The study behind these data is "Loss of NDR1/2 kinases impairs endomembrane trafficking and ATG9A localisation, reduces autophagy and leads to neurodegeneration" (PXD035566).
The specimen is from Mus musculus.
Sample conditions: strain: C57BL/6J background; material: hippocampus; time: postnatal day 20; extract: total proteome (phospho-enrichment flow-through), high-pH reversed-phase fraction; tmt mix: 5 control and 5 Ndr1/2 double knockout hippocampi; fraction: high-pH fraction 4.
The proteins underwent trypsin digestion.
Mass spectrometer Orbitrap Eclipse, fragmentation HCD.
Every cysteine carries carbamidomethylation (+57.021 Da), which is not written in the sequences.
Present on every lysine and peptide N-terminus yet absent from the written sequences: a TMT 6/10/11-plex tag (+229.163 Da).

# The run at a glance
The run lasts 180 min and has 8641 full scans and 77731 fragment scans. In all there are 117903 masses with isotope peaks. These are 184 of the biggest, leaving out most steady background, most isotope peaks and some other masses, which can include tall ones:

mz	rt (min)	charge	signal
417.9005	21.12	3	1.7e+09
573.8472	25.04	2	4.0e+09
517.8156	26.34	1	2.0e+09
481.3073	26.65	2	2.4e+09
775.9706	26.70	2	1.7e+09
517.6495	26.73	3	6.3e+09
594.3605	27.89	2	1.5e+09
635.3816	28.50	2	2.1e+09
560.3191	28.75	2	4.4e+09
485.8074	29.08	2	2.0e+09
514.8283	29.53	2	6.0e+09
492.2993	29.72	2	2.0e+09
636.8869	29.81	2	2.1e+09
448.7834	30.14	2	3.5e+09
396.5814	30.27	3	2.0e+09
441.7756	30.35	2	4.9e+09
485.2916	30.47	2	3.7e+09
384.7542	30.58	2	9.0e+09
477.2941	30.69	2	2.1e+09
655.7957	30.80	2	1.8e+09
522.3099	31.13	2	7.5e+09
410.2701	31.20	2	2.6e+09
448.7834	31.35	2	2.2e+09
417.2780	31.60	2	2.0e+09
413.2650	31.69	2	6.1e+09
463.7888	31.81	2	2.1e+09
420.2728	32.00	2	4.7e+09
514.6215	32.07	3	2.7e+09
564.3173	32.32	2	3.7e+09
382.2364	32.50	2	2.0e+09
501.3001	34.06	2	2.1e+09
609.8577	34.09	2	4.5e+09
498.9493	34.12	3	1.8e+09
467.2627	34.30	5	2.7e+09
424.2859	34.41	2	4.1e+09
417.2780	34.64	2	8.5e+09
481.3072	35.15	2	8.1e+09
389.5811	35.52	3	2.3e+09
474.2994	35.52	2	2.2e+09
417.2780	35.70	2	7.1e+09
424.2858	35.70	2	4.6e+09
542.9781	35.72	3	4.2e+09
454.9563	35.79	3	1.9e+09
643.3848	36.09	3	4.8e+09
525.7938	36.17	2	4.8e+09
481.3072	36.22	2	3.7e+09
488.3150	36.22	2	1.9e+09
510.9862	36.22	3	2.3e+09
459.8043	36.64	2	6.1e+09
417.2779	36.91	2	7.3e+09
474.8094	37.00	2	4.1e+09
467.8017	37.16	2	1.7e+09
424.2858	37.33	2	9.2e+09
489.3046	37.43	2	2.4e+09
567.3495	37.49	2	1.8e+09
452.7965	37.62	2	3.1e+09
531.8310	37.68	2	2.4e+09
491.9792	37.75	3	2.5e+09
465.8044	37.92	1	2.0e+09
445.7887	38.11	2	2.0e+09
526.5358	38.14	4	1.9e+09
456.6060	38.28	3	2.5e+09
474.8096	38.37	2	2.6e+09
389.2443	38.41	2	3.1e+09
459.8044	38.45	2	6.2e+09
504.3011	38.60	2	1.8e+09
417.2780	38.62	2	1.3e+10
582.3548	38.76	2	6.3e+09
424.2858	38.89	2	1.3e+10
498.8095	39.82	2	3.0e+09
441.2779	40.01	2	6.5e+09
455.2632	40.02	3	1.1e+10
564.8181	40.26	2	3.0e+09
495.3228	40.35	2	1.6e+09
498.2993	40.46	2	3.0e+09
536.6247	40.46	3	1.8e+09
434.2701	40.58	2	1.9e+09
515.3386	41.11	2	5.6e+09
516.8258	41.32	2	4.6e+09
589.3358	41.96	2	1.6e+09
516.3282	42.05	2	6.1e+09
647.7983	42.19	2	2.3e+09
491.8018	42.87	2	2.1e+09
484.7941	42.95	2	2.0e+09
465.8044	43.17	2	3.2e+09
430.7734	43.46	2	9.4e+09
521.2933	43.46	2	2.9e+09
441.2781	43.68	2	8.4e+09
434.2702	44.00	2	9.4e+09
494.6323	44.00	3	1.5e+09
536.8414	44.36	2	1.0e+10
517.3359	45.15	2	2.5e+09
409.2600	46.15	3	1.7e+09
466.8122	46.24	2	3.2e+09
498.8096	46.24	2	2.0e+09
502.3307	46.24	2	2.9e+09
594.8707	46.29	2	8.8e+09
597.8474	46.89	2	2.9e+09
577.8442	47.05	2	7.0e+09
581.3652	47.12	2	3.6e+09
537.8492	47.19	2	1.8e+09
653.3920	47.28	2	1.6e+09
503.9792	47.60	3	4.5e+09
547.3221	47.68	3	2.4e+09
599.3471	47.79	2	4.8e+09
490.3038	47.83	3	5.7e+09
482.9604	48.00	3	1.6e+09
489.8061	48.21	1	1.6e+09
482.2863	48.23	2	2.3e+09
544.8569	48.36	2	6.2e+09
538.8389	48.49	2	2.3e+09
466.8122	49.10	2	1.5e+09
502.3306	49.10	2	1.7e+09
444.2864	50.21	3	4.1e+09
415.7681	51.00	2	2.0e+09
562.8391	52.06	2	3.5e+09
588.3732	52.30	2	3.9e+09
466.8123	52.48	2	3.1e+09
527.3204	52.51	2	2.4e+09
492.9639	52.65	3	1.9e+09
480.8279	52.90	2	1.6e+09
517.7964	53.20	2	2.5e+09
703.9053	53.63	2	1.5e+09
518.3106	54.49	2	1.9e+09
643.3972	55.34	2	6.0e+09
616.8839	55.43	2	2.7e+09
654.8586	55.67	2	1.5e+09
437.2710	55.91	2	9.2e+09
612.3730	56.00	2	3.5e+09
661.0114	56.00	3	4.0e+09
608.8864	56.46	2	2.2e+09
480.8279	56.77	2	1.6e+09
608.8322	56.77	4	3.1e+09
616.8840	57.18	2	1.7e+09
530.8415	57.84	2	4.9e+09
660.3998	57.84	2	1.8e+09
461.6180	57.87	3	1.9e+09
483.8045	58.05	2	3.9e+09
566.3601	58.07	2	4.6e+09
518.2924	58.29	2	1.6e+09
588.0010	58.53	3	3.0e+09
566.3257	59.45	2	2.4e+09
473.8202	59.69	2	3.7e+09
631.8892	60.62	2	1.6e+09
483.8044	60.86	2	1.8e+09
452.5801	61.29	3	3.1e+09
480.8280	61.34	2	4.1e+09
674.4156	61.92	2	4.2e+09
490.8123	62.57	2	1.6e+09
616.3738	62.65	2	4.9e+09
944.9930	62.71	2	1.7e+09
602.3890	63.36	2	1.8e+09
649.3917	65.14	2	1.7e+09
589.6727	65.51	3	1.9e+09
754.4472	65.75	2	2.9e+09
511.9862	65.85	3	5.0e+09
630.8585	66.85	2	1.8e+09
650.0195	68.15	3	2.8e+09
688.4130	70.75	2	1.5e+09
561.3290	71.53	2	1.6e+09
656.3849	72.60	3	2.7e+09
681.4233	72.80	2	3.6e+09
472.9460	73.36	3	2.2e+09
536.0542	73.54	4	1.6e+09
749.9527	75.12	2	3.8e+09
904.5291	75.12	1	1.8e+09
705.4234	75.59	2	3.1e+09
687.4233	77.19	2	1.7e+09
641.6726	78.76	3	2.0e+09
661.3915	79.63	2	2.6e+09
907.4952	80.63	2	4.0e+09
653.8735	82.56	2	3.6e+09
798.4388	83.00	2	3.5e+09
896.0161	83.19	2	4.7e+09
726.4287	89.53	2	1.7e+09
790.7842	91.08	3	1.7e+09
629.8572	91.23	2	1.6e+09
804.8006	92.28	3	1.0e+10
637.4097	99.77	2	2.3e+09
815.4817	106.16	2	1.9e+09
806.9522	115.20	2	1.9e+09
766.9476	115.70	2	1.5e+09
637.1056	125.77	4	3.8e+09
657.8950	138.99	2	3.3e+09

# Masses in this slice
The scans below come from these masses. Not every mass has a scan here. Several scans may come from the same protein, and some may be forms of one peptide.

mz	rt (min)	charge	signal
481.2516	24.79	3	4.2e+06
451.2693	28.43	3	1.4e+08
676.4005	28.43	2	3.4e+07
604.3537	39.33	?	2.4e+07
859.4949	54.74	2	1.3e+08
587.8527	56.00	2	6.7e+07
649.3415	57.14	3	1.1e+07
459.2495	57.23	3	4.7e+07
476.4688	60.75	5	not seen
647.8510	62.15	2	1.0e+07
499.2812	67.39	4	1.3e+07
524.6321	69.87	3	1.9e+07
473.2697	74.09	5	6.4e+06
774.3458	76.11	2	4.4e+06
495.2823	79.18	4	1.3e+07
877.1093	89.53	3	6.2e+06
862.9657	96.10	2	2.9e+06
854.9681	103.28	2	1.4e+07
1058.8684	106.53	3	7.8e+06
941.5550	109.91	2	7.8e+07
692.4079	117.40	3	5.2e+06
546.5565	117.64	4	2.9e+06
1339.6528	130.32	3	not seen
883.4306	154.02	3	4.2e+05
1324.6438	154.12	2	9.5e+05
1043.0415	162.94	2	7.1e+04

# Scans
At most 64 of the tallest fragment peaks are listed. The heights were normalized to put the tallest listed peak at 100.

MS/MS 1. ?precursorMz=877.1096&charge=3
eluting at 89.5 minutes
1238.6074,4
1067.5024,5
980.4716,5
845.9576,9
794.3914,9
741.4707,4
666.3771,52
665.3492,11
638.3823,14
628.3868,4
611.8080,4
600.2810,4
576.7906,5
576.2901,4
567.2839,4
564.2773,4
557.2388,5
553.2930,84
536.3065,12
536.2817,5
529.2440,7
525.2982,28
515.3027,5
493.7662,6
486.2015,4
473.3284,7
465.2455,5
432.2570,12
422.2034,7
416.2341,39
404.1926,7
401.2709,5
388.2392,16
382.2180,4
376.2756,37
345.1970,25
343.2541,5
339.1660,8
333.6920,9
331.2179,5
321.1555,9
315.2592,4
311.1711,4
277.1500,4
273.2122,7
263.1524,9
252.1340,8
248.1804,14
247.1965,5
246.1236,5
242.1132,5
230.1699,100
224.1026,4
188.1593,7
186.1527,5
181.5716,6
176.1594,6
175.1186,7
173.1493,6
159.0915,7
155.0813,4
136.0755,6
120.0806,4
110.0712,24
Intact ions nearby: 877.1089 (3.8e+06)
Assignments:
376.2756	y1
536.3065	y2
665.3492	y3
794.3914	y4
980.4716	y5
1067.5024	y6
345.1970	b1
416.2341	b2
553.2930	b3
277.1500	b3 2+
666.3771	b4
333.6920	b4 2+
382.2180	b5 2+
576.2901	b9 2+
611.8080	b10 2+
493.7662	b8-H2O 2+
567.2839	b9-H2O 2+
388.2392	a2
525.2982	a3
638.3823	a4
155.0813	internal PG
224.1026	internal PGS-H2O
242.1132	internal PGS
252.1340	internal PPG
339.1660	internal PPGS
486.2015	internal PPGSM(+15.99)
557.2388	internal PPGSM(+15.99)A
110.0712	Imm-H
159.0915	Imm-W
230.1699	cleaved tag
576.7906	b9 2+ iso1
Candidate peptides: {"DAHLPPGSM(+15.99)AAVGLSWEECK": 0.99}
Source protein: Fatty acid synthase (Fasn, P19096)

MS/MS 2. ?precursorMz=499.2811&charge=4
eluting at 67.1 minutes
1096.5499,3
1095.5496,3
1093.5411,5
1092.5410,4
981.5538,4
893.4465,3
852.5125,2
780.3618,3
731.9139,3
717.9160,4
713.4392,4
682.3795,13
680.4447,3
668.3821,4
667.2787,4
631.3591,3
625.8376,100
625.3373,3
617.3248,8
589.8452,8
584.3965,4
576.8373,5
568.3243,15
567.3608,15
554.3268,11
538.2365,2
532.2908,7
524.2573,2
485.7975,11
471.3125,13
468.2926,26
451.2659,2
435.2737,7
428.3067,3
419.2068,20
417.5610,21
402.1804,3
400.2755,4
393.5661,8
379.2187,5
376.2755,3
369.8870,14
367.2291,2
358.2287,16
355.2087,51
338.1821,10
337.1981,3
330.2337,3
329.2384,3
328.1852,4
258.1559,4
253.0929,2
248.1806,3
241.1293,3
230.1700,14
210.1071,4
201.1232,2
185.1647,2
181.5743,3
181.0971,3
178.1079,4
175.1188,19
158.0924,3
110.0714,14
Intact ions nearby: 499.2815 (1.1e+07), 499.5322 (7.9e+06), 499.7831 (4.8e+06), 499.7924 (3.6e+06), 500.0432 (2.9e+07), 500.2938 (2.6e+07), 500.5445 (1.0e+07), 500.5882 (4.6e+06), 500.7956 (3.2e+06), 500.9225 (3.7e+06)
Assignments:
175.1188	y1
419.2068	y3
210.1071	y3 2+
532.2908	y4
631.3591	y5
358.2287	b1
471.3125	b2
584.3965	b3
713.4392	b4
435.2737	b5 2+
568.3243	b7 2+
379.2187	b7 3+
625.8376	b8 2+
417.5610	b8 3+
682.3795	b9 2+
731.9139	b10 2+
158.0924	y1-NH3
258.1559	y2-CH4SO
355.2087	y3-CH4SO
402.1804	y3-NH3
178.1079	y3-CH4SO 2+
468.2926	y4-CH4SO
567.3608	y5-CH4SO
680.4447	y6-CH4SO
852.5125	b5-NH3
981.5538	b6-NH3
617.3248	b8-NH3 2+
330.2337	a1
253.0929	internal HD
328.1852	internal DLV
538.2365	internal REHD
110.0714	Imm-H
230.1700	cleaved tag
Candidate peptides: {"QILEREHDLVLPM(+15.99)R": 0.99}
Source protein: Fatty acid synthase (Fasn, P19096)

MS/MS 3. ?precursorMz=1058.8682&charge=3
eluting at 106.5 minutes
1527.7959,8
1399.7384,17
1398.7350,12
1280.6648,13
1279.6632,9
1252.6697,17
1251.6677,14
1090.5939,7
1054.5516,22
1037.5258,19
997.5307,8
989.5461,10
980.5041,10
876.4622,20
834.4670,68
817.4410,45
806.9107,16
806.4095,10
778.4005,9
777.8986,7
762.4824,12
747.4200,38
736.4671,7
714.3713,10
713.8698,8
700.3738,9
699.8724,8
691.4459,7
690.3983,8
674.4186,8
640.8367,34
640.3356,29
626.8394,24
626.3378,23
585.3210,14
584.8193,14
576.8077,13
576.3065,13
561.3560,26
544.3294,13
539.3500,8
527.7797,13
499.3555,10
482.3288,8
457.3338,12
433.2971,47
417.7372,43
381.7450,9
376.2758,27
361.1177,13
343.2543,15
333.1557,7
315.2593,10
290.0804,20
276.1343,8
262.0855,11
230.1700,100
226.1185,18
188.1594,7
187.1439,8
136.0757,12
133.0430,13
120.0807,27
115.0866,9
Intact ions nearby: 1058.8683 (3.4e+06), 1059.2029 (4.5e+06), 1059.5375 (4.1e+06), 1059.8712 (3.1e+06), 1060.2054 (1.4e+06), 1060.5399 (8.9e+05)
Assignments:
376.2758	y1
433.2971	y2
561.3560	y3
690.3983	y4
747.4200	y5
876.4622	y6
989.5461	y7
1090.5939	y8
343.2543	b1
499.3555	b2
834.4670	b5
417.7372	b5 2+
997.5307	b6
1054.5516	b7
527.7797	b7 2+
576.3065	b8 2+
1279.6632	b9
640.3356	b9 2+
713.8698	b10 2+
777.8986	b11 2+
806.4095	b12 2+
544.3294	y3-NH3
482.3288	b2-NH3
539.3500	b3-NH3
817.4410	b5-NH3
980.5041	b6-NH3
1037.5258	b7-NH3
315.2593	a1
1251.6677	a9
226.1185	internal PQ
262.0855	internal CE-CO
276.1343	internal QF
290.0804	internal CE
333.1557	internal FQG
361.1177	internal CEA
120.0807	Imm-F
133.0430	Imm-C(cam)
136.0757	Imm-Y
230.1700	cleaved tag
576.8077	b8 2+ iso1
640.8367	b9 2+ iso1
714.3713	b10 2+ iso1
778.4005	b11 2+ iso1
806.9107	b12 2+ iso1
1252.6697	a9 iso1
1280.6648	b9 iso1
Candidate peptides: {"LRGYDYGPQFQGICEATLEGEQGK": 0.99}
Source protein: Fatty acid synthase (Fasn, P19096)

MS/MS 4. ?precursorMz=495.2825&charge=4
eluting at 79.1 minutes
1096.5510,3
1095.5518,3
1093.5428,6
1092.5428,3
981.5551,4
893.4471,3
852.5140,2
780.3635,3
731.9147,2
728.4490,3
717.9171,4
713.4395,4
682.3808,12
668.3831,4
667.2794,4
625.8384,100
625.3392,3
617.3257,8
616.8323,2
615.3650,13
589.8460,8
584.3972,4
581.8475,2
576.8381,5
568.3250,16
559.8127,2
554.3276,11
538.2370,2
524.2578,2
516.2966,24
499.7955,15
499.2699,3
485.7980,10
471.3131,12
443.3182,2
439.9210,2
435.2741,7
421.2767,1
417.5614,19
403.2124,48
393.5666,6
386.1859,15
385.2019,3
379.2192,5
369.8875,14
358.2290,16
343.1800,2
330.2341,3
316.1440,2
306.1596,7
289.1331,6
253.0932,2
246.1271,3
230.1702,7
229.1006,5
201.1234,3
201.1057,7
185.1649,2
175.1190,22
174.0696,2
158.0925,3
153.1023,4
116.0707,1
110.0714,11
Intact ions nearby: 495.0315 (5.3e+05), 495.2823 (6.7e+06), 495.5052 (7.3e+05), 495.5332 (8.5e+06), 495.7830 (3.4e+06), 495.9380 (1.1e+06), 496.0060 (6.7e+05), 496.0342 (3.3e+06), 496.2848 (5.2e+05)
Relative to scan 2, this peptide measures about 15.99 Da lighter. Shared peaks include that scan's b5 2+, b7 2+, b7 3+, b8 2+, b8 3+, b9 2+, b10 2+ and y1. Shifted by that mass: that scan's y3 to 403.2124, y4 to 516.2966, y5 to 615.3650.
Assignments:
175.1190	y1
306.1596	y2
403.2124	y3
516.2966	y4
615.3650	y5
728.4490	y6
358.2290	b1
471.3131	b2
584.3972	b3
713.4395	b4
435.2741	b5 2+
499.7955	b6 2+
568.3250	b7 2+
379.2192	b7 3+
625.8384	b8 2+
417.5614	b8 3+
682.3808	b9 2+
731.9147	b10 2+
158.0925	y1-NH3
289.1331	y2-NH3
385.2019	y3-H2O
386.1859	y3-NH3
499.2699	y4-NH3
1092.5428	y9-NH3
852.5140	b5-NH3
981.5551	b6-NH3
559.8127	b7-NH3 2+
616.8323	b8-H2O 2+
617.3257	b8-NH3 2+
330.2341	a1
443.3182	a2
201.1057	internal PM-CO
229.1006	internal PM
253.0932	internal HD
538.2370	internal REHD
110.0714	Imm-H
230.1702	cleaved tag
Candidate peptides: {"QILEREHDLVLPMR": 0.99}
Source protein: Fatty acid synthase (Fasn, P19096)

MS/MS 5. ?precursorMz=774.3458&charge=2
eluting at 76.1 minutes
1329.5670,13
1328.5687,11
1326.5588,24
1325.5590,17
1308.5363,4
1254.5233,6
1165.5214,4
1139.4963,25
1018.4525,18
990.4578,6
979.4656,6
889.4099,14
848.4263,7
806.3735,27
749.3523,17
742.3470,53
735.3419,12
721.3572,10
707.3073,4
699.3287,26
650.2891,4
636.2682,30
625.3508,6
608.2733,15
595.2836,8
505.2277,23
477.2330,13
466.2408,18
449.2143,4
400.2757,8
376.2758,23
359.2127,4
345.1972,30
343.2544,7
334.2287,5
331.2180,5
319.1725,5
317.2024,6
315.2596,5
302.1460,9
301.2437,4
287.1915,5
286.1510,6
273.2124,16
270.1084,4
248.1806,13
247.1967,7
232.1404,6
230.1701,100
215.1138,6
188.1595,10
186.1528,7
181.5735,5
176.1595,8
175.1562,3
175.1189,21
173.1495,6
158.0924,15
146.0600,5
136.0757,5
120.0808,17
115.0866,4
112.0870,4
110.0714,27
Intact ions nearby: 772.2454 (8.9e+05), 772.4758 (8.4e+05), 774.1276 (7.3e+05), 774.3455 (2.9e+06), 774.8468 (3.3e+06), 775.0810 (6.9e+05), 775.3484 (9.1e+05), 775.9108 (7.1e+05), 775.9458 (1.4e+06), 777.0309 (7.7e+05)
Assignments:
175.1189	y1
232.1404	y2
319.1725	y3
466.2408	y4
595.2836	y5
345.1972	b1
505.2277	b2
636.2682	b3
749.3523	b4
806.3735	b5
158.0924	y1-NH3
215.1138	y2-NH3
302.1460	y3-NH3
449.2143	y4-NH3
735.3419	y7-CH4SO
848.4263	y8-CH4SO
979.4656	y9-CH4SO
1139.4963	y10-CH4SO
889.4099	b6-CH4SO
1018.4525	b7-CH4SO
1165.5214	b8-CH4SO
317.2024	a1
477.2330	a2
608.2733	a3
721.3572	a4
742.3470	parent-CH4SO 2+
112.0870	Imm-R-NH3
120.0808	Imm-F
230.1701	cleaved tag
Candidate peptides: {"DCMLGM(+15.99)EFSGR": 0.99}
Source protein: Fatty acid synthase (Fasn, P19096)

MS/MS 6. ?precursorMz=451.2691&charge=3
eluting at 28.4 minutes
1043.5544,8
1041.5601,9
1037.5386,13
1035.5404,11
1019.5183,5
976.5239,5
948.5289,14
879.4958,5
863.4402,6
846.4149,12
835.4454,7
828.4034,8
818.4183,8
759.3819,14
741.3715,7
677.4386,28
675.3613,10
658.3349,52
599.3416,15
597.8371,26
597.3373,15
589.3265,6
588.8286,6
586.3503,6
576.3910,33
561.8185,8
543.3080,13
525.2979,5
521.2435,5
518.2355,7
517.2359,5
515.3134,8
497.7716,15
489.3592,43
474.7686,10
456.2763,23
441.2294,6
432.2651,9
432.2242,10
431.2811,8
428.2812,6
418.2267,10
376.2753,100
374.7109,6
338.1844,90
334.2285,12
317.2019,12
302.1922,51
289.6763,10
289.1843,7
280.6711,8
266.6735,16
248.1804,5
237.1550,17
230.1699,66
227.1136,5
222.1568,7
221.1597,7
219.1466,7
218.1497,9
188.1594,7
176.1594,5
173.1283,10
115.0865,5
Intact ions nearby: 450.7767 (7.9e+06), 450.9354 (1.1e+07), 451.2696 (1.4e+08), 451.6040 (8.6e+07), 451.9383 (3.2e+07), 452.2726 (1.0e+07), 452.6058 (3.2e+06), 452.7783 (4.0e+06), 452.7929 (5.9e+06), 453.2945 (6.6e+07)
Assignments:
376.2753	y1
489.3592	y2
576.3910	y3
677.4386	y4
879.4958	y6
317.2019	b1
237.1550	b2 2+
280.6711	b3 2+
675.3613	b4
338.1844	b4 2+
863.4402	b6
432.2242	b6 2+
976.5239	b7
456.2763	b2-NH3
543.3080	b3-NH3
658.3349	b4-NH3
759.3819	b5-NH3
846.4149	b6-NH3
835.4454	a6
948.5289	a7
230.1699	cleaved tag
Candidate peptides: {"SRSDTSLK": 0.99}
Source protein: Fatty acid synthase (Fasn, P19096)

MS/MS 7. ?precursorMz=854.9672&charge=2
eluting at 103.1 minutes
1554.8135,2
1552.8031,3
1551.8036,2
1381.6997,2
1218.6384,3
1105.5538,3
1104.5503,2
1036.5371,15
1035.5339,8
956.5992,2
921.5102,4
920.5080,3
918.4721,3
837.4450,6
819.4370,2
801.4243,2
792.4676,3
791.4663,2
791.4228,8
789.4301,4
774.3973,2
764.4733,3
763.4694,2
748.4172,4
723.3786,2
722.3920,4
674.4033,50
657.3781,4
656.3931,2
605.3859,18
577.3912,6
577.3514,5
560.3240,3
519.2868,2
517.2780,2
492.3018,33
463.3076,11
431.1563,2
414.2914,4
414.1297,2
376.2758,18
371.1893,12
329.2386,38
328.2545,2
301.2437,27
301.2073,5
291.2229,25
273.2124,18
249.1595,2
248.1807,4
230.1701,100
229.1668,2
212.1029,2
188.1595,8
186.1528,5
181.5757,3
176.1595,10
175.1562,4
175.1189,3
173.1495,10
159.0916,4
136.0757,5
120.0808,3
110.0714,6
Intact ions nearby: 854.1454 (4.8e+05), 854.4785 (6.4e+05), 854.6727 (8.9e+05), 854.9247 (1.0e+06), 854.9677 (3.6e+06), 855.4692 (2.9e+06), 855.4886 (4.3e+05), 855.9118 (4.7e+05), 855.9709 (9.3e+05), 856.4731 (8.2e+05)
Assignments:
376.2758	y1
463.3076	y2
577.3514	y3
674.4033	y4
789.4301	y5
918.4721	y6
1104.5503	y7
329.2386	b1
492.3018	b2
605.3859	b3
791.4663	b4
920.5080	b5
1035.5339	b6
560.3240	y3-NH3
656.3931	y4-H2O
657.3781	y4-NH3
301.2437	a1
577.3912	a3
763.4694	a4
212.1029	internal PN
431.1563	internal WED
136.0757	Imm-Y
159.0916	Imm-W
230.1701	cleaved tag
Candidate peptides: {"VYLWEDPNSK": 0.99}
Source protein: Fatty acid synthase (Fasn, P19096)

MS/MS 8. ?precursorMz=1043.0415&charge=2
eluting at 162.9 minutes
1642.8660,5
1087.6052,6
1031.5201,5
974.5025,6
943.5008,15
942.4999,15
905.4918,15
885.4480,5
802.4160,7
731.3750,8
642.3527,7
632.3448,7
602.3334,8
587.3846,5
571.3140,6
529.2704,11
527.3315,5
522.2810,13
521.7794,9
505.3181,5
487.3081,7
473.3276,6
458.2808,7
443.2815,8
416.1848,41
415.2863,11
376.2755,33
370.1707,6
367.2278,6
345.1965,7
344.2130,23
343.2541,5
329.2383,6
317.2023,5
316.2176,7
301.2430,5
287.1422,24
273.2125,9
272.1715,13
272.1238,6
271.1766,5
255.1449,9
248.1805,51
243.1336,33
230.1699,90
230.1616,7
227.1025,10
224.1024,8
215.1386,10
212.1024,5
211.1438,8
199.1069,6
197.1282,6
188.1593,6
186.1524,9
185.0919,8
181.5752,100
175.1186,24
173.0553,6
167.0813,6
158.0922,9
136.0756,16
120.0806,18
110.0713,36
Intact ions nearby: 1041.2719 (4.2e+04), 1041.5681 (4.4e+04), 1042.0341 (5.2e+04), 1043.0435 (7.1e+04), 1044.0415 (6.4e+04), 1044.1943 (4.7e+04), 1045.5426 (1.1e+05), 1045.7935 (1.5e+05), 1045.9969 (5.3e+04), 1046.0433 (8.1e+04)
Assignments: nothing assigned
Candidate peptides: no confident match

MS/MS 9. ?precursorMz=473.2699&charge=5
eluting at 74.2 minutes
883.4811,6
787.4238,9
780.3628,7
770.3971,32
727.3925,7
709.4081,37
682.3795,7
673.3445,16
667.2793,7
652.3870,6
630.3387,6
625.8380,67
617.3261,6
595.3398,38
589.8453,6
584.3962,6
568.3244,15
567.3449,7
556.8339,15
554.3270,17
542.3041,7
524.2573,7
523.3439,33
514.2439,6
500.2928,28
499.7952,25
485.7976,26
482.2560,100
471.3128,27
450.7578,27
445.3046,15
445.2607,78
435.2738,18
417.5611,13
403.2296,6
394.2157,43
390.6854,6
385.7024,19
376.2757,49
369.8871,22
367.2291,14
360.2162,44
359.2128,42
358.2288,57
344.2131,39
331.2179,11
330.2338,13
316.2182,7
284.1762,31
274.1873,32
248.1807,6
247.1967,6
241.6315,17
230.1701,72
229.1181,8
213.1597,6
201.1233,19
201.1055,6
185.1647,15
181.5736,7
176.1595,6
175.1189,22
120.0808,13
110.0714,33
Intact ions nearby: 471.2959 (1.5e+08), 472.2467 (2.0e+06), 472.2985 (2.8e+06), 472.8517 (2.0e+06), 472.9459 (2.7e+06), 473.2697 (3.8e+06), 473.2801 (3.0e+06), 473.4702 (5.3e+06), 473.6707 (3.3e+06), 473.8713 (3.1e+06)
Against scan 4, the neutral mass is about 384.21 Da heavier. Recurring here: that scan's b3, b5 2+, b6 2+, b7 2+, b8 2+, b8 3+, b9 2+ and y1. Shifted by that mass: that scan's y3 to 787.4238 (y6 here).
Assignments:
175.1189	y1
274.1873	y2
403.2296	y3
787.4238	y6
394.2157	y6 2+
450.7578	y7 2+
500.2928	y8 2+
556.8339	y9 2+
358.2288	b1
471.3128	b2
584.3962	b3
435.2738	b5 2+
499.7952	b6 2+
568.3244	b7 2+
625.8380	b8 2+
417.5611	b8 3+
682.3795	b9 2+
542.3041	y4-NH3
673.3445	y5-NH3
770.3971	y6-NH3
385.7024	y6-NH3 2+
883.4811	y7-NH3
617.3261	b8-NH3 2+
330.2338	a1
514.2439	internal PMRE
110.0714	Imm-H
230.1701	cleaved tag
Candidate peptides: {"QILEREHDLVLPMREVR": 0.99}
Source protein: Fatty acid synthase (Fasn, P19096)

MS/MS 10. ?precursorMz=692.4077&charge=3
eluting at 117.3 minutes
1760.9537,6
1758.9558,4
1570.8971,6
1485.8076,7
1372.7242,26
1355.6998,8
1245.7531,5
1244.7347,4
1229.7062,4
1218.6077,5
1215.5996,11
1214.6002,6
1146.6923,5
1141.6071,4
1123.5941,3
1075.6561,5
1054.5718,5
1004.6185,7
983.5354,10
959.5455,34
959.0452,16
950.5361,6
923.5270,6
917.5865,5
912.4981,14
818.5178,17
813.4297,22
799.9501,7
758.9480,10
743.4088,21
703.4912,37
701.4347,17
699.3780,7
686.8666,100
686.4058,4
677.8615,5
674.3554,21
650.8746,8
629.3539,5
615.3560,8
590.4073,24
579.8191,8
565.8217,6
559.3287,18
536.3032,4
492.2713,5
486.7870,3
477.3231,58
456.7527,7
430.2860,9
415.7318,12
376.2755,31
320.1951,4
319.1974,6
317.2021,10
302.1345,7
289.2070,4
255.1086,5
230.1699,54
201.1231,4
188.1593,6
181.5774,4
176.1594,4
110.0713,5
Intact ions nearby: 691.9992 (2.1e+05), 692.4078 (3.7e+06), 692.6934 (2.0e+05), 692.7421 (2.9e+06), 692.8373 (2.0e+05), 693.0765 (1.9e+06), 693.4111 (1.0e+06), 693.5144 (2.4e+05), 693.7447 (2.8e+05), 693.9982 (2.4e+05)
Assignments:
376.2755	y1
477.3231	y2
590.4073	y3
703.4912	y4
818.5178	y5
917.5865	y6
1004.6185	y7
1075.6561	y8
1146.6923	y9
1245.7531	y10
701.4347	y11 2+
758.9480	y12 2+
317.2021	b1
430.2860	b2
559.3287	b3
674.3554	b4
415.7318	b5 2+
536.3032	b8 2+
579.8191	b9 2+
629.3539	b10 2+
1372.7242	b11
686.8666	b11 2+
1485.8076	b12
743.4088	b12 2+
799.9501	b13 2+
813.4297	b5-NH3
912.4981	b6-NH3
456.7527	b6-NH3 2+
983.5354	b7-NH3
492.2713	b7-NH3 2+
1054.5718	b8-NH3
1141.6071	b9-NH3
1355.6998	b11-NH3
677.8615	b11-H2O 2+
289.2070	a1
686.4058	parent-H2O 3+
302.1345	internal SVD
230.1699	cleaved tag
Candidate peptides: {"SLEDRVAASVDLITK": 0.99}
Source protein: Fatty acid synthase (Fasn, P19096)

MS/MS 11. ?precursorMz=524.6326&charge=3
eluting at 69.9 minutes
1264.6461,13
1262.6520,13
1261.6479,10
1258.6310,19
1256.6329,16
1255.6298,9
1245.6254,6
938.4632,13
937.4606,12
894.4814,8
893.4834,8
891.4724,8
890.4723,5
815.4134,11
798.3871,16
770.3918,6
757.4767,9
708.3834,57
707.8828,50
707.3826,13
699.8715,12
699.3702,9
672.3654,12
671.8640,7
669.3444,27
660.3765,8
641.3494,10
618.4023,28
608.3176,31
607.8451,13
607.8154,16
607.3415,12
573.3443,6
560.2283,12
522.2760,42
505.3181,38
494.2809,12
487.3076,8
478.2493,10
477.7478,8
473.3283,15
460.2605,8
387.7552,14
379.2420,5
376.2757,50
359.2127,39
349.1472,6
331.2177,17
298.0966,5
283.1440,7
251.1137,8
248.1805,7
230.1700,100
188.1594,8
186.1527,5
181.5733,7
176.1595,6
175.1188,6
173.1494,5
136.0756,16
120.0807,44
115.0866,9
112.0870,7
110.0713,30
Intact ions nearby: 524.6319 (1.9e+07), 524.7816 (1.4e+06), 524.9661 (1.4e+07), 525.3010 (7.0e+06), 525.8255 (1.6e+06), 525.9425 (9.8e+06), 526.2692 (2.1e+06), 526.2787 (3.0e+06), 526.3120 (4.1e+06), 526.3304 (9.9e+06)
Assignments:
376.2757	y1
505.3181	y2
618.4023	y3
387.7552	y4 2+
607.3415	y7 2+
359.2127	b1
522.2760	b2
669.3444	b3
798.3871	b4
477.7478	b5 2+
487.3076	y2-H2O
757.4767	y4-NH3
379.2420	y4-NH3 2+
937.4606	b5-NH3
331.2177	a1
494.2809	a2
641.3494	a3
770.3918	a4
112.0870	Imm-R-NH3
120.0807	Imm-F
136.0756	Imm-Y
230.1700	cleaved tag
478.2493	b5 2+ iso1
607.8451	y7 2+ iso1
938.4632	b5-NH3 iso1
Candidate peptides: {"EYFERLEK": 0.99}
Source protein: cAMP-dependent protein kinase type I-alpha regulatory subunit (Prkar1a, Q9DBC7)

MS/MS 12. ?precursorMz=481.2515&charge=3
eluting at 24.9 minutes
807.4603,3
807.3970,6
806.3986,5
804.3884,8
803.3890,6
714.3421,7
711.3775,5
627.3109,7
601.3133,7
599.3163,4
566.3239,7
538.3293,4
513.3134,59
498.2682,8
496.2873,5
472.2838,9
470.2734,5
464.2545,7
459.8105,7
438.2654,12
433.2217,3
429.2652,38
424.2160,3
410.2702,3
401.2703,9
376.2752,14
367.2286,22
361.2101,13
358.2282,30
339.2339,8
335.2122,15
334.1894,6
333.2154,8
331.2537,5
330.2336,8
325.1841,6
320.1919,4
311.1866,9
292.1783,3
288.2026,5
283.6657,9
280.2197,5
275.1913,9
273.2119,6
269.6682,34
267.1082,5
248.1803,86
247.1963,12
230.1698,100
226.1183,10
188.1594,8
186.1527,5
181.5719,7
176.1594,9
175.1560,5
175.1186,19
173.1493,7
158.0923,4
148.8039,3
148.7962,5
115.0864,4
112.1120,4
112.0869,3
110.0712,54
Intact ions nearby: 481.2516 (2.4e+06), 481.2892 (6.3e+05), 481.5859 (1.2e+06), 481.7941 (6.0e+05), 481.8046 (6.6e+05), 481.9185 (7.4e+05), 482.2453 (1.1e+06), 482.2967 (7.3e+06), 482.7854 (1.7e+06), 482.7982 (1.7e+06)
Assignments:
175.1186	y1
288.2026	y2
513.3134	y4
358.2282	b1
429.2652	b2
566.3239	b3
283.6657	b3 2+
334.1894	b4 2+
158.0923	y1-NH3
496.2873	y4-NH3
711.3775	y6-CH4SO
325.1841	b4-H2O 2+
330.2336	a1
401.2703	a2
538.3293	a3
110.0712	Imm-H
112.0869	Imm-R-NH3
230.1698	cleaved tag
Candidate peptides: {"QAHTM(+15.99)DPQLR": 0.99}
Source protein: Fatty acid synthase (Fasn, P19096)

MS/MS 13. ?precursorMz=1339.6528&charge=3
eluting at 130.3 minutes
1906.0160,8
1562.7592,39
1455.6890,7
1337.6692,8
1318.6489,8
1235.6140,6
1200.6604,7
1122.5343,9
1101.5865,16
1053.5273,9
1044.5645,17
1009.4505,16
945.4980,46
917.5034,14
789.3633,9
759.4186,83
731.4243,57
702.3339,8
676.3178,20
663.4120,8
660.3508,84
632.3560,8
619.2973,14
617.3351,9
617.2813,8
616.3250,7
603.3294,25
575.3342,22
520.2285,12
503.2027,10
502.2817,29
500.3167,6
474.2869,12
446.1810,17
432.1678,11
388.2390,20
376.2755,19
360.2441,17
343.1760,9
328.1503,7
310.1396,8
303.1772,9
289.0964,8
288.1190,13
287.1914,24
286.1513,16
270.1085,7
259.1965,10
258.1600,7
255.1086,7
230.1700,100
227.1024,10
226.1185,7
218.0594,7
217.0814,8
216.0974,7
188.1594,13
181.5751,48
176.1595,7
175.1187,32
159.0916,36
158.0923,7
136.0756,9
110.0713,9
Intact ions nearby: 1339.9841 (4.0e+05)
Assignments:
175.1187	y1
303.1772	y2
520.2285	y4
619.2973	y5
287.1914	b1
388.2390	b2
502.2817	b3
603.3294	b4
660.3508	b5
759.4186	b6
945.4980	b7
1044.5645	b8
1101.5865	b9
1200.6604	b10
158.0923	y1-NH3
286.1513	y2-NH3
446.1810	y3-NH3
503.2027	y4-NH3
702.3339	y6-CH4SO
789.3633	y7-CH4SO
1009.4505	y9-CH4SO
1122.5343	y10-CH4SO
1562.7592	y14-CH4SO
1235.6140	b23-NH3 2+
259.1965	a1
360.2441	a2
474.2869	a3
575.3342	a4
632.3560	a5
731.4243	a6
917.5034	a7
216.0974	internal TN
217.0814	internal SE
218.0594	internal GC
227.1024	internal PE
270.1085	internal SEA-H2O
288.1190	internal SEA
289.0964	internal CQ
310.1396	internal PET-H2O
328.1503	internal PET
343.1760	internal GVW
136.0756	Imm-Y
159.0916	Imm-W
230.1700	cleaved tag
Candidate peptides: {"GTNTGVWVGVSGSEASEALSRDPETLLGYSM(+15.99)VGCQR via the M+1 peak": 0.85}
Source protein: Fatty acid synthase (Fasn, P19096)

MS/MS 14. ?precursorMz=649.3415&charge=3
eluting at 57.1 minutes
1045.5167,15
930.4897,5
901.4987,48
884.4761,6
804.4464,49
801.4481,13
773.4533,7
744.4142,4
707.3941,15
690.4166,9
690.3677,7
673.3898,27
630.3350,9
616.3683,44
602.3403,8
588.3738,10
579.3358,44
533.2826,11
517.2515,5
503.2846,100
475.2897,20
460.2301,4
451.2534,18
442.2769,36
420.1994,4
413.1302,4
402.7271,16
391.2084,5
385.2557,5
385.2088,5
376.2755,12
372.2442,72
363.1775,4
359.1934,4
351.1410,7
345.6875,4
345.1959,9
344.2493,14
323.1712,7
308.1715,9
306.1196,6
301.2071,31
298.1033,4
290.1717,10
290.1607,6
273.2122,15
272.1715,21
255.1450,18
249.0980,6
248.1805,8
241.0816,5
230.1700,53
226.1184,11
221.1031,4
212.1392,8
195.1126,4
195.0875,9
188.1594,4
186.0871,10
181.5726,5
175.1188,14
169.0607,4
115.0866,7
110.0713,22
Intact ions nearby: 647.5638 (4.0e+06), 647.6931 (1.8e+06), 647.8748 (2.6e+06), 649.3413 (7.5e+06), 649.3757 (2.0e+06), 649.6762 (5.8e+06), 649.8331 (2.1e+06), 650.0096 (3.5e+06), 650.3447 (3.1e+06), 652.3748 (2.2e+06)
Assignments:
175.1188	y1
272.1715	y2
385.2557	y3
442.2769	y4
579.3358	y5
290.1717	y5 2+
707.3941	y6
804.4464	y7
402.7271	y7 2+
901.4987	y8
451.2534	y8 2+
301.2071	b1
372.2442	b2
503.2846	b3
616.3683	b4
673.3898	b5
801.4481	b6
930.4897	b7
1045.5167	b8
255.1450	y2-NH3
690.3677	y6-NH3
345.6875	y6-NH3 2+
884.4761	y8-NH3
273.2122	a1
344.2493	a2
475.2897	a3
588.3738	a4
773.4533	a6
186.0871	internal GQ
195.0875	internal HG
195.1126	internal PP
226.1184	internal PQ
308.1715	internal HGL
323.1712	internal PPQ
363.1775	internal PQH
420.1994	internal PQHG
460.2301	internal PPQH
517.2515	internal PPQHG
533.2826	internal PQHGL
630.3350	internal PPQHGL
110.0713	Imm-H
230.1700	cleaved tag
Candidate peptides: {"AAMLGQEDPPQHGLPR": 0.99}
Source protein: Fatty acid synthase (Fasn, P19096)

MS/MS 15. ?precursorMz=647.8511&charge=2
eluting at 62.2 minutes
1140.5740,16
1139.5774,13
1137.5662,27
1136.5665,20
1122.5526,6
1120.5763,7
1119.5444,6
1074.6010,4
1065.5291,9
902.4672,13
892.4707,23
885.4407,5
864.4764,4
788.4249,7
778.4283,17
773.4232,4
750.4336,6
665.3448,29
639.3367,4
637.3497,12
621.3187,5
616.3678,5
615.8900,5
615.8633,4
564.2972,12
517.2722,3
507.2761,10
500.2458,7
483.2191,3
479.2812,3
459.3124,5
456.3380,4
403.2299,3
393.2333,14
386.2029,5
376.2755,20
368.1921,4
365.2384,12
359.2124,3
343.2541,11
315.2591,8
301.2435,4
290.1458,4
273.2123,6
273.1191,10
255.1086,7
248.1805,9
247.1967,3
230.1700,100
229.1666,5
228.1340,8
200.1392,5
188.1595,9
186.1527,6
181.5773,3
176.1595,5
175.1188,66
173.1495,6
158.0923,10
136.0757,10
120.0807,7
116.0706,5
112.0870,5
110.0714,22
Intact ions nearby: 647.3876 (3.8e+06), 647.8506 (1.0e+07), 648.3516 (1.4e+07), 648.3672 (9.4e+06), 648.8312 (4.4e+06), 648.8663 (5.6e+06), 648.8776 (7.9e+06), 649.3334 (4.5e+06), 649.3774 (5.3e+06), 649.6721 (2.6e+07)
Assignments:
175.1188	y1
290.1458	y2
403.2299	y3
517.2722	y4
788.4249	y7
902.4672	y8
393.2333	b1
507.2761	b2
564.2972	b3
665.3448	b4
778.4283	b5
892.4707	b6
1120.5763	b8
158.0923	y1-NH3
273.1191	y2-NH3
386.2029	y3-NH3
500.2458	y4-NH3
885.4407	y8-NH3
365.2384	a1
479.2812	a2
637.3497	a4
750.4336	a5
864.4764	a6
639.3367	parent-NH3 2+
112.0870	Imm-R-NH3
136.0757	Imm-Y
230.1700	cleaved tag
Candidate peptides: {"YNGTLNLDR": 0.99}
Source protein: Fatty acid synthase (Fasn, P19096)

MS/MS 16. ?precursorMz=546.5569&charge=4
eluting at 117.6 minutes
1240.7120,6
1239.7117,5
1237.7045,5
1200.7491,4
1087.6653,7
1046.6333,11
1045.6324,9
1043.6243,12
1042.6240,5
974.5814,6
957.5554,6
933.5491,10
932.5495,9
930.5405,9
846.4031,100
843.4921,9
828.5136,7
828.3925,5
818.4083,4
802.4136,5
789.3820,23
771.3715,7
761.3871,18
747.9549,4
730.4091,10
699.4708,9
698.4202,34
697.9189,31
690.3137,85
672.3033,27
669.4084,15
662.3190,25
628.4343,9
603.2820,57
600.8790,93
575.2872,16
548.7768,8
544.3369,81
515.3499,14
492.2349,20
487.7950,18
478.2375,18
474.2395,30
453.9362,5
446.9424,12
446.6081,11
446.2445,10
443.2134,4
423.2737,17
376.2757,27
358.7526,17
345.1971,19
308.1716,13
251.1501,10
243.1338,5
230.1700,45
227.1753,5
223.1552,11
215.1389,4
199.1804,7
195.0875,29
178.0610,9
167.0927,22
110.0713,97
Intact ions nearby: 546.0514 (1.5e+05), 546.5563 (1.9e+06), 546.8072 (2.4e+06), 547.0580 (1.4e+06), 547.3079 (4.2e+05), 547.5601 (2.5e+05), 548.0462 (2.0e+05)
Assignments:
376.2757	y1
358.7526	y4 2+
423.2737	y5 2+
974.5814	y6
487.7950	y6 2+
1087.6653	y7
544.3369	y7 2+
1200.7491	y8
600.8790	y8 2+
669.4084	y9 2+
446.6081	y9 3+
697.9189	y10 2+
345.1971	b1
474.2395	b2
603.2820	b3
690.3137	b4
789.3820	b5
846.4031	b6
492.2349	b7 2+
548.7768	b8 2+
515.3499	y2-NH3
628.4343	y3-NH3
699.4708	y4-NH3
828.5136	y5-NH3
957.5554	y6-NH3
672.3033	b4-H2O
771.3715	b5-H2O
828.3925	b6-H2O
446.2445	a2
575.2872	a3
662.3190	a4
761.3871	a5
818.4083	a6
167.0927	internal GH-CO
195.0875	internal GH
199.1804	internal LL-CO
215.1389	internal LE-CO
223.1552	internal HL-CO
227.1753	internal LL
243.1338	internal LE
251.1501	internal HL
308.1716	internal GHL
443.2134	internal LEEA
110.0713	Imm-H
230.1700	cleaved tag
446.9424	y9 3+ iso1
698.4202	y10 2+ iso1
Candidate peptides: {"DEESVGHLLEEALRK": 0.99}
Source protein: D-ribitol-5-phosphate cytidylyltransferase (Crppa, Q5RJG7)

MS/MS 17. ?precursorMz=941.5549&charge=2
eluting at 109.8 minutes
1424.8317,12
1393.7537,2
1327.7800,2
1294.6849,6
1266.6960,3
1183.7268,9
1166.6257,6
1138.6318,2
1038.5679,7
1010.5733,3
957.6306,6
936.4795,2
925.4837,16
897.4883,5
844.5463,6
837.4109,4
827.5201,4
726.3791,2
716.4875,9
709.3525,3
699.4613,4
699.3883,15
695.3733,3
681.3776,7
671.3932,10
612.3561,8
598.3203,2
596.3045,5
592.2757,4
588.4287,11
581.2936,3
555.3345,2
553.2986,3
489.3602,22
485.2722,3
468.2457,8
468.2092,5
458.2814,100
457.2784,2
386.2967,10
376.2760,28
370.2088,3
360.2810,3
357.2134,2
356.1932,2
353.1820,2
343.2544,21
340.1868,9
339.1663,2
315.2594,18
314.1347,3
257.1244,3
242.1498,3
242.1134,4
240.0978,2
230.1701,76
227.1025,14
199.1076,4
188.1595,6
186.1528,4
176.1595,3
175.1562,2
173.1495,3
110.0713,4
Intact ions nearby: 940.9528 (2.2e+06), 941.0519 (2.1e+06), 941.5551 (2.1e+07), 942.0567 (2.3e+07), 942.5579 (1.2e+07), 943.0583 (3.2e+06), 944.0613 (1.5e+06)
Assignments:
376.2760	y1
489.3602	y2
588.4287	y3
716.4875	y4
844.5463	y5
957.6306	y6
1183.7268	y8
1327.7800	y10
1424.8317	y11
343.2544	b1
458.2814	b2
555.3345	b3
612.3561	b4
699.3883	b5
925.4837	b7
1038.5679	b8
1166.6257	b9
1294.6849	b10
1393.7537	b11
699.4613	y4-NH3
827.5201	y5-NH3
681.3776	b5-H2O
315.2594	a1
671.3932	a5
897.4883	a7
1010.5733	a8
1138.6318	a9
1266.6960	a10
199.1076	internal PE-CO
227.1025	internal PE
242.1134	internal PGS
242.1498	internal LQ
257.1244	internal QQ
314.1347	internal SPE
339.1663	internal PGSP
340.1868	internal PEL
356.1932	internal QQV
370.2088	internal LQQ
468.2092	internal PGSPE
468.2457	internal PELQ
581.2936	internal PGSPEL
596.3045	internal PELQQ
695.3733	internal PELQQV
230.1701	cleaved tag
Candidate peptides: {"LDPGSPELQQVLK": 0.99}
Source protein: Fatty acid synthase (Fasn, P19096)

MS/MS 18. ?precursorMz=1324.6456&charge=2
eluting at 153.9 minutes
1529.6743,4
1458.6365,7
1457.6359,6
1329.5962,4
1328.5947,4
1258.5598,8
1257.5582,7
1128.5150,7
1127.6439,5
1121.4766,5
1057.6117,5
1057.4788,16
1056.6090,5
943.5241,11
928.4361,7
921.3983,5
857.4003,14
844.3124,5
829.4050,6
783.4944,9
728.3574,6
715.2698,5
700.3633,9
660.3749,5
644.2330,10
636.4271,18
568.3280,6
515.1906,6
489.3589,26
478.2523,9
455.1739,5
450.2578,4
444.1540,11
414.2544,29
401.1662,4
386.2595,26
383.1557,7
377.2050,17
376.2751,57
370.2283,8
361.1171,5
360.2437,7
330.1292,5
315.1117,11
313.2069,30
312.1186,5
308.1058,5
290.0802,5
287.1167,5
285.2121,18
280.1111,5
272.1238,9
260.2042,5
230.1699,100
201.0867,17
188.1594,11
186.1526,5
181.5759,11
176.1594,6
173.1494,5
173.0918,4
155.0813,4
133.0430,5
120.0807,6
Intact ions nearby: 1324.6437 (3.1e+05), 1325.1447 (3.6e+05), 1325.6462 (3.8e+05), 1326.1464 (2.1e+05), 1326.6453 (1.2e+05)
Assignments:
376.2751	y1
489.3589	y2
636.4271	y3
783.4944	y4
943.5241	y5
1056.6090	y6
1127.6439	y7
377.2050	b1
478.2523	b2
921.3983	b6
1121.4766	b8
414.2544	b2-CH4SO
568.3280	b4-CH4SO
728.3574	b5-CH4SO
857.4003	b6-CH4SO
928.4361	b7-CH4SO
1057.4788	b8-CH4SO
1128.5150	b9-CH4SO
1257.5582	b10-CH4SO
1328.5947	b11-CH4SO
1457.6359	b12-CH4SO
450.2578	a2
272.1238	internal AEA
312.1186	internal EAE-H2O
315.1117	internal PGC
330.1292	internal EAE
361.1171	internal CEA
401.1662	internal EAEA
444.1540	internal PGCE
455.1739	internal CFF
515.1906	internal PGCEA
644.2330	internal PGCEAE
120.0807	Imm-F
133.0430	Imm-C(cam)
230.1699	cleaved tag
1057.6117	y6 iso1
1258.5598	b10-CH4SO iso1
1329.5962	b11-CH4SO iso1
1458.6365	b12-CH4SO iso1
Candidate peptides: {"M(+15.99)TPGCEAEAEAEALCFFIK": 0.99}
Source protein: Fatty acid synthase (Fasn, P19096)

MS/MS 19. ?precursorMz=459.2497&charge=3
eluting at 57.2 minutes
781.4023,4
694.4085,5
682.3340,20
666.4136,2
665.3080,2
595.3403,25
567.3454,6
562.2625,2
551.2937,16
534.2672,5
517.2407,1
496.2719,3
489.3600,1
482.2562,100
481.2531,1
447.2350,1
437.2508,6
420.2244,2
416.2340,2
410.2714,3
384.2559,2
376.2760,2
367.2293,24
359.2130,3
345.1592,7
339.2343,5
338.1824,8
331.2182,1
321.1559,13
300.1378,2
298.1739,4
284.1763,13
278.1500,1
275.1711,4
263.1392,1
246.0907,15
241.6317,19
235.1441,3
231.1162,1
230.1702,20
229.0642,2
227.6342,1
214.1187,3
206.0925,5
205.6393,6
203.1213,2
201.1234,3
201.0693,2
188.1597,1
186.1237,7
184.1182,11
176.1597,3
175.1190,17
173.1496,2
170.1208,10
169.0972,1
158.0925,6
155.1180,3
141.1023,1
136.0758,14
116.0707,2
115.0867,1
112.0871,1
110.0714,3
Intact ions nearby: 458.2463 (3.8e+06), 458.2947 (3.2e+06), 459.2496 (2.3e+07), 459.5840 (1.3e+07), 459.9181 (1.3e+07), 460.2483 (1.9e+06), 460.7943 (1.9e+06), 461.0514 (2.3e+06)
Assignments:
175.1190	y1
338.1824	y2
437.2508	y3
551.2937	y4
682.3340	y5
781.4023	y6
367.2293	b1
184.1182	b1 2+
482.2562	b2
241.6317	b2 2+
595.3403	b3
298.1739	b3 2+
694.4085	b4
158.0925	y1-NH3
321.1559	y2-NH3
420.2244	y3-NH3
534.2672	y4-NH3
665.3080	y5-NH3
339.2343	a1
567.3454	a3
666.4136	a4
186.1237	internal NV-CO
203.1213	internal VM-CO
214.1187	internal NV
231.1162	internal VM
235.1441	internal VY-CO
246.0907	internal MN
263.1392	internal VY
345.1592	internal VMN
110.0714	Imm-H
112.0871	Imm-R-NH3
136.0758	Imm-Y
230.1702	cleaved tag
Candidate peptides: {"HDLVMNVYR": 0.99}
Source protein: Fatty acid synthase (Fasn, P19096)

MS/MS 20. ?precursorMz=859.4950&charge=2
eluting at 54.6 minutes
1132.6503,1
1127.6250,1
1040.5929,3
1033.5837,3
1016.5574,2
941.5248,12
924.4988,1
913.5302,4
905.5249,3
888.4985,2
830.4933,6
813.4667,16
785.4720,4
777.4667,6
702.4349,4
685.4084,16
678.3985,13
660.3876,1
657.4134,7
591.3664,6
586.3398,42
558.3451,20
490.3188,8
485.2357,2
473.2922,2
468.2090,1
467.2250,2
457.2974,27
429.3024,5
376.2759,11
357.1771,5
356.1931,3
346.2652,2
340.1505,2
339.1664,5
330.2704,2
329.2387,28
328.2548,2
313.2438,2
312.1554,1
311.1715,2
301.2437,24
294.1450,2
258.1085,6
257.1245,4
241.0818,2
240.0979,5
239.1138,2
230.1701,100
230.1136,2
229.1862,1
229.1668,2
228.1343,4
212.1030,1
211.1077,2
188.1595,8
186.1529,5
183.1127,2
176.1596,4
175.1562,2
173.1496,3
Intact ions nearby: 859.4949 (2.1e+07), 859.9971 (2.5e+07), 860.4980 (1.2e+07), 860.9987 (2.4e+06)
Assignments:
376.2759	y1
490.3188	y2
591.3664	y3
678.3985	y4
777.4667	y5
905.5249	y6
1033.5837	y7
1132.6503	y8
329.2387	b1
457.2974	b2
586.3398	b3
685.4084	b4
813.4667	b5
941.5248	b6
1040.5929	b7
1127.6250	b8
473.2922	y2-NH3
660.3876	y4-H2O
888.4985	y6-NH3
1016.5574	y7-NH3
924.4988	b6-NH3
301.2437	a1
429.3024	a2
558.3451	a3
657.4134	a4
785.4720	a5
913.5302	a6
228.1343	internal VQ
230.1136	internal QE-CO
240.0979	internal QE-H2O
257.1245	internal QQ
258.1085	internal QE
339.1664	internal QEV-H2O
356.1931	internal VQQ
357.1771	internal QEV
485.2357	internal QEVQ
230.1701	cleaved tag
Candidate peptides: {"VQEVQQVSTNK": 0.99}
Source protein: Fatty acid synthase (Fasn, P19096)

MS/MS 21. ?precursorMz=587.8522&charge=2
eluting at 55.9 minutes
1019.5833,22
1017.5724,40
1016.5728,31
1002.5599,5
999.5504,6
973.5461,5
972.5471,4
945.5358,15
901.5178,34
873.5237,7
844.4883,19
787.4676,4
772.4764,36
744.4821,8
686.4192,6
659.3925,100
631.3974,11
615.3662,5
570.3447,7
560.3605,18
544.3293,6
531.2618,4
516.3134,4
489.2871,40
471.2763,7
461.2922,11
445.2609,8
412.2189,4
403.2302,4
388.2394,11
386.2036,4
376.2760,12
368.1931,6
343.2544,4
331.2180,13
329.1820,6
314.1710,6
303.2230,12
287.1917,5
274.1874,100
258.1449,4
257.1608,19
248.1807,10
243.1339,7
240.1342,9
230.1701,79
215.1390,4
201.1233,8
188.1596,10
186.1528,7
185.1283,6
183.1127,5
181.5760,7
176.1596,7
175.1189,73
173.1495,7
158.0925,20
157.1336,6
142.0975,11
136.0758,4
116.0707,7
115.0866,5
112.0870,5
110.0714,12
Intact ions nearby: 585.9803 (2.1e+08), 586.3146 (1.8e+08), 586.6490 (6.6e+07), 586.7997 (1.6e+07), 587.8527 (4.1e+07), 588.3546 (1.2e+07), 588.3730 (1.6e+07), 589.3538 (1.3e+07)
Assignments:
175.1189	y1
274.1874	y2
403.2302	y3
516.3134	y4
686.4192	y6
787.4676	y7
844.4883	y8
331.2180	b1
388.2394	b2
489.2871	b3
659.3925	b5
772.4764	b6
901.5178	b7
158.0925	y1-NH3
257.1608	y2-NH3
386.2036	y3-NH3
471.2763	b3-H2O
570.3447	b4-H2O
303.2230	a1
461.2922	a3
631.3974	a5
744.4821	a6
873.5237	a7
157.1336	internal AL-CO
183.1127	internal TV-H2O
185.1283	internal AL
201.1233	internal TV
215.1390	internal LE-CO
240.1342	internal GTV-H2O
243.1339	internal LE
258.1449	internal GTV
314.1710	internal ALE
329.1820	internal GTVA
112.0870	Imm-R-NH3
230.1701	cleaved tag
Candidate peptides: {"TGTVALEVR": 0.99}
Source protein: Fatty acid synthase (Fasn, P19096)

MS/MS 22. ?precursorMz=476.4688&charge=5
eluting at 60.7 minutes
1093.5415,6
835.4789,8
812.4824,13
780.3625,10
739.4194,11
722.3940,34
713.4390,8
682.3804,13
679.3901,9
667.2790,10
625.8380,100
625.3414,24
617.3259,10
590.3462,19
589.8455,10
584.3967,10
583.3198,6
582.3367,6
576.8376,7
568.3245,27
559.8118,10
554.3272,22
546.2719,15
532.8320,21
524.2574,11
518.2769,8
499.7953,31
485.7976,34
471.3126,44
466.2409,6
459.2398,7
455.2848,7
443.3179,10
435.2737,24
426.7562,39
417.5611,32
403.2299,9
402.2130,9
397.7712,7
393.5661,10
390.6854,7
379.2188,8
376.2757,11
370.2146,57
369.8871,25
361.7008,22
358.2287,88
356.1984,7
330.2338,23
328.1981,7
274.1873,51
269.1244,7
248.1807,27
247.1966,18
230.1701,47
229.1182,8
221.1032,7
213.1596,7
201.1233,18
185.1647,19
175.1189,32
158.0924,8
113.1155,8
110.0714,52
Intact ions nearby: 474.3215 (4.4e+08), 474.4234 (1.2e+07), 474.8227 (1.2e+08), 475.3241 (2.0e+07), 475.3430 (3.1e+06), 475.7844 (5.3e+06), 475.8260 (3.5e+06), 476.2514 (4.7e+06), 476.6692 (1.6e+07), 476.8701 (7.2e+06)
Compared with scan 9, this peptide measures about 15.99 Da heavier. The peaks in common include that scan's b6 2+, b7 2+, b8 2+, b8 3+, b9 2+, y1, y2 and y3. Shifted by that mass, divided by the ion's charge: scan 9's y6 2+ to 402.2130.
Assignments:
175.1189	y1
274.1873	y2
403.2299	y3
402.2130	y6 2+
358.2287	b1
471.3126	b2
584.3967	b3
713.4390	b4
435.2737	b5 2+
499.7953	b6 2+
568.3245	b7 2+
379.2188	b7 3+
625.8380	b8 2+
417.5611	b8 3+
682.3804	b9 2+
158.0924	y1-NH3
739.4194	y6-CH4SO
370.2146	y6-CH4SO 2+
426.7562	b5-NH3 2+
559.8118	b7-NH3 2+
617.3259	b8-NH3 2+
330.2338	a1
443.3179	a2
185.1647	internal LV-CO
201.1233	internal DL-CO
213.1596	internal LV
229.1182	internal DL
110.0714	Imm-H
230.1701	cleaved tag
Candidate peptides: {"QILEREHDLVLPM(+15.99)REVR": 0.99}
Source protein: Fatty acid synthase (Fasn, P19096)

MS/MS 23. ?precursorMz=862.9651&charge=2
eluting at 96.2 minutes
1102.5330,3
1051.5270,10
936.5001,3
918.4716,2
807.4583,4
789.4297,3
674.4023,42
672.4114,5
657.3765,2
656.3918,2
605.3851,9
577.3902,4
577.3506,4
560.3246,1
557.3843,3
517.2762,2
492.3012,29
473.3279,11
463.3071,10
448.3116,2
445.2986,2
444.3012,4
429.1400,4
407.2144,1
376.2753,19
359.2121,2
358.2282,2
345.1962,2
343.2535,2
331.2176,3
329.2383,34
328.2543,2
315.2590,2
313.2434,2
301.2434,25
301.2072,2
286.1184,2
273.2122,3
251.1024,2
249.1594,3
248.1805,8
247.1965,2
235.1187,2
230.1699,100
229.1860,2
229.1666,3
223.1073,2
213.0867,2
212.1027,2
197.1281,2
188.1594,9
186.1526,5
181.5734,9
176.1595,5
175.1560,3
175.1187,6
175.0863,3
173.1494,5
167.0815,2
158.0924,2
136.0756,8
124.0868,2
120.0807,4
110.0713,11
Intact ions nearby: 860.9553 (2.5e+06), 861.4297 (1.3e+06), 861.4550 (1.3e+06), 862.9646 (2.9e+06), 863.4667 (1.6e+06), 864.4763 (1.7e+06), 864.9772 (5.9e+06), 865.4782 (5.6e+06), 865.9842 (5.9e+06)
Against scan 7, this peptide measures about 16.00 Da heavier. The peaks in common include scan 7's b2, b3, y1, y2, y3, y4, y5 and y6. Moved by the same mass: scan 7's b4 to 807.4583, b5 to 936.5001, b6 to 1051.5270.
Assignments:
376.2753	y1
463.3071	y2
577.3506	y3
674.4023	y4
789.4297	y5
918.4716	y6
329.2383	b1
492.3012	b2
605.3851	b3
807.4583	b4
936.5001	b5
1051.5270	b6
445.2986	y2-H2O
560.3246	y3-NH3
656.3918	y4-H2O
657.3765	y4-NH3
1102.5330	y7-H2O
301.2434	a1
577.3902	a3
212.1027	internal PN
213.0867	internal DP
136.0756	Imm-Y
230.1699	cleaved tag
Candidate peptides: {"VYLW(+15.99)EDPNSK": 0.90}
Source protein: Fatty acid synthase (Fasn, P19096)

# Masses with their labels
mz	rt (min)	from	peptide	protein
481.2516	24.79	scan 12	QAHTM(+15.99)DPQLR	Fasn
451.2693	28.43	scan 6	SRSDTSLK	Fasn
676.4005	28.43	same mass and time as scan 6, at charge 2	SRSDTSLK	Fasn
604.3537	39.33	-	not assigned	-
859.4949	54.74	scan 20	VQEVQQVSTNK	Fasn
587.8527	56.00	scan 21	TGTVALEVR	Fasn
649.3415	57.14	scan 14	AAMLGQEDPPQHGLPR	Fasn
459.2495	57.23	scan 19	HDLVMNVYR	Fasn
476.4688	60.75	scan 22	QILEREHDLVLPM(+15.99)REVR	Fasn
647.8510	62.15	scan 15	YNGTLNLDR	Fasn
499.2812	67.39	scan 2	QILEREHDLVLPM(+15.99)R	Fasn
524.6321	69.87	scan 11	EYFERLEK	Prkar1a
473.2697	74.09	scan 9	QILEREHDLVLPMREVR	Fasn
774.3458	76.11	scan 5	DCMLGM(+15.99)EFSGR	Fasn
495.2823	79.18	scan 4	QILEREHDLVLPMR	Fasn
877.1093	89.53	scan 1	DAHLPPGSM(+15.99)AAVGLSWEECK	Fasn
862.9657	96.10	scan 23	VYLW(+15.99)EDPNSK	Fasn
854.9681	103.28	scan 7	VYLWEDPNSK	Fasn
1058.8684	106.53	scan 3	LRGYDYGPQFQGICEATLEGEQGK	Fasn
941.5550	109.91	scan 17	LDPGSPELQQVLK	Fasn
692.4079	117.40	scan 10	SLEDRVAASVDLITK	Fasn
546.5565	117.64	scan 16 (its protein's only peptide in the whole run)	DEESVGHLLEEALRK	Crppa (rests on one peptide)
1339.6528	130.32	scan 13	GTNTGVWVGVSGSEASEALSRDPETLLGYSM(+15.99)VGCQR via the M+1 peak	Fasn
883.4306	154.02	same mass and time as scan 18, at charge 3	M(+15.99)TPGCEAEAEAEALCFFIK	Fasn
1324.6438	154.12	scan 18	M(+15.99)TPGCEAEAEAEALCFFIK	Fasn
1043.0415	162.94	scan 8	not assigned	-

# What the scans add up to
- Scans 1, 2, 3, 4, 5, 6, 7, 9, 10, 12, 13, 14, 15, 17, 18, 19, 20, 21, 22 and 23: 17 peptides of Fatty acid synthase (Fasn, P19096). These scans cover residues 71-80, 102-137, 479-489, 612-631, 928-936, 958-967, 997-1020, 1160-1175, 1479-1500, 1589-1599, 1989-1997, 2158-2174, 2199-2206, 2348-2366 and 2385-2399 of its 2504 residues.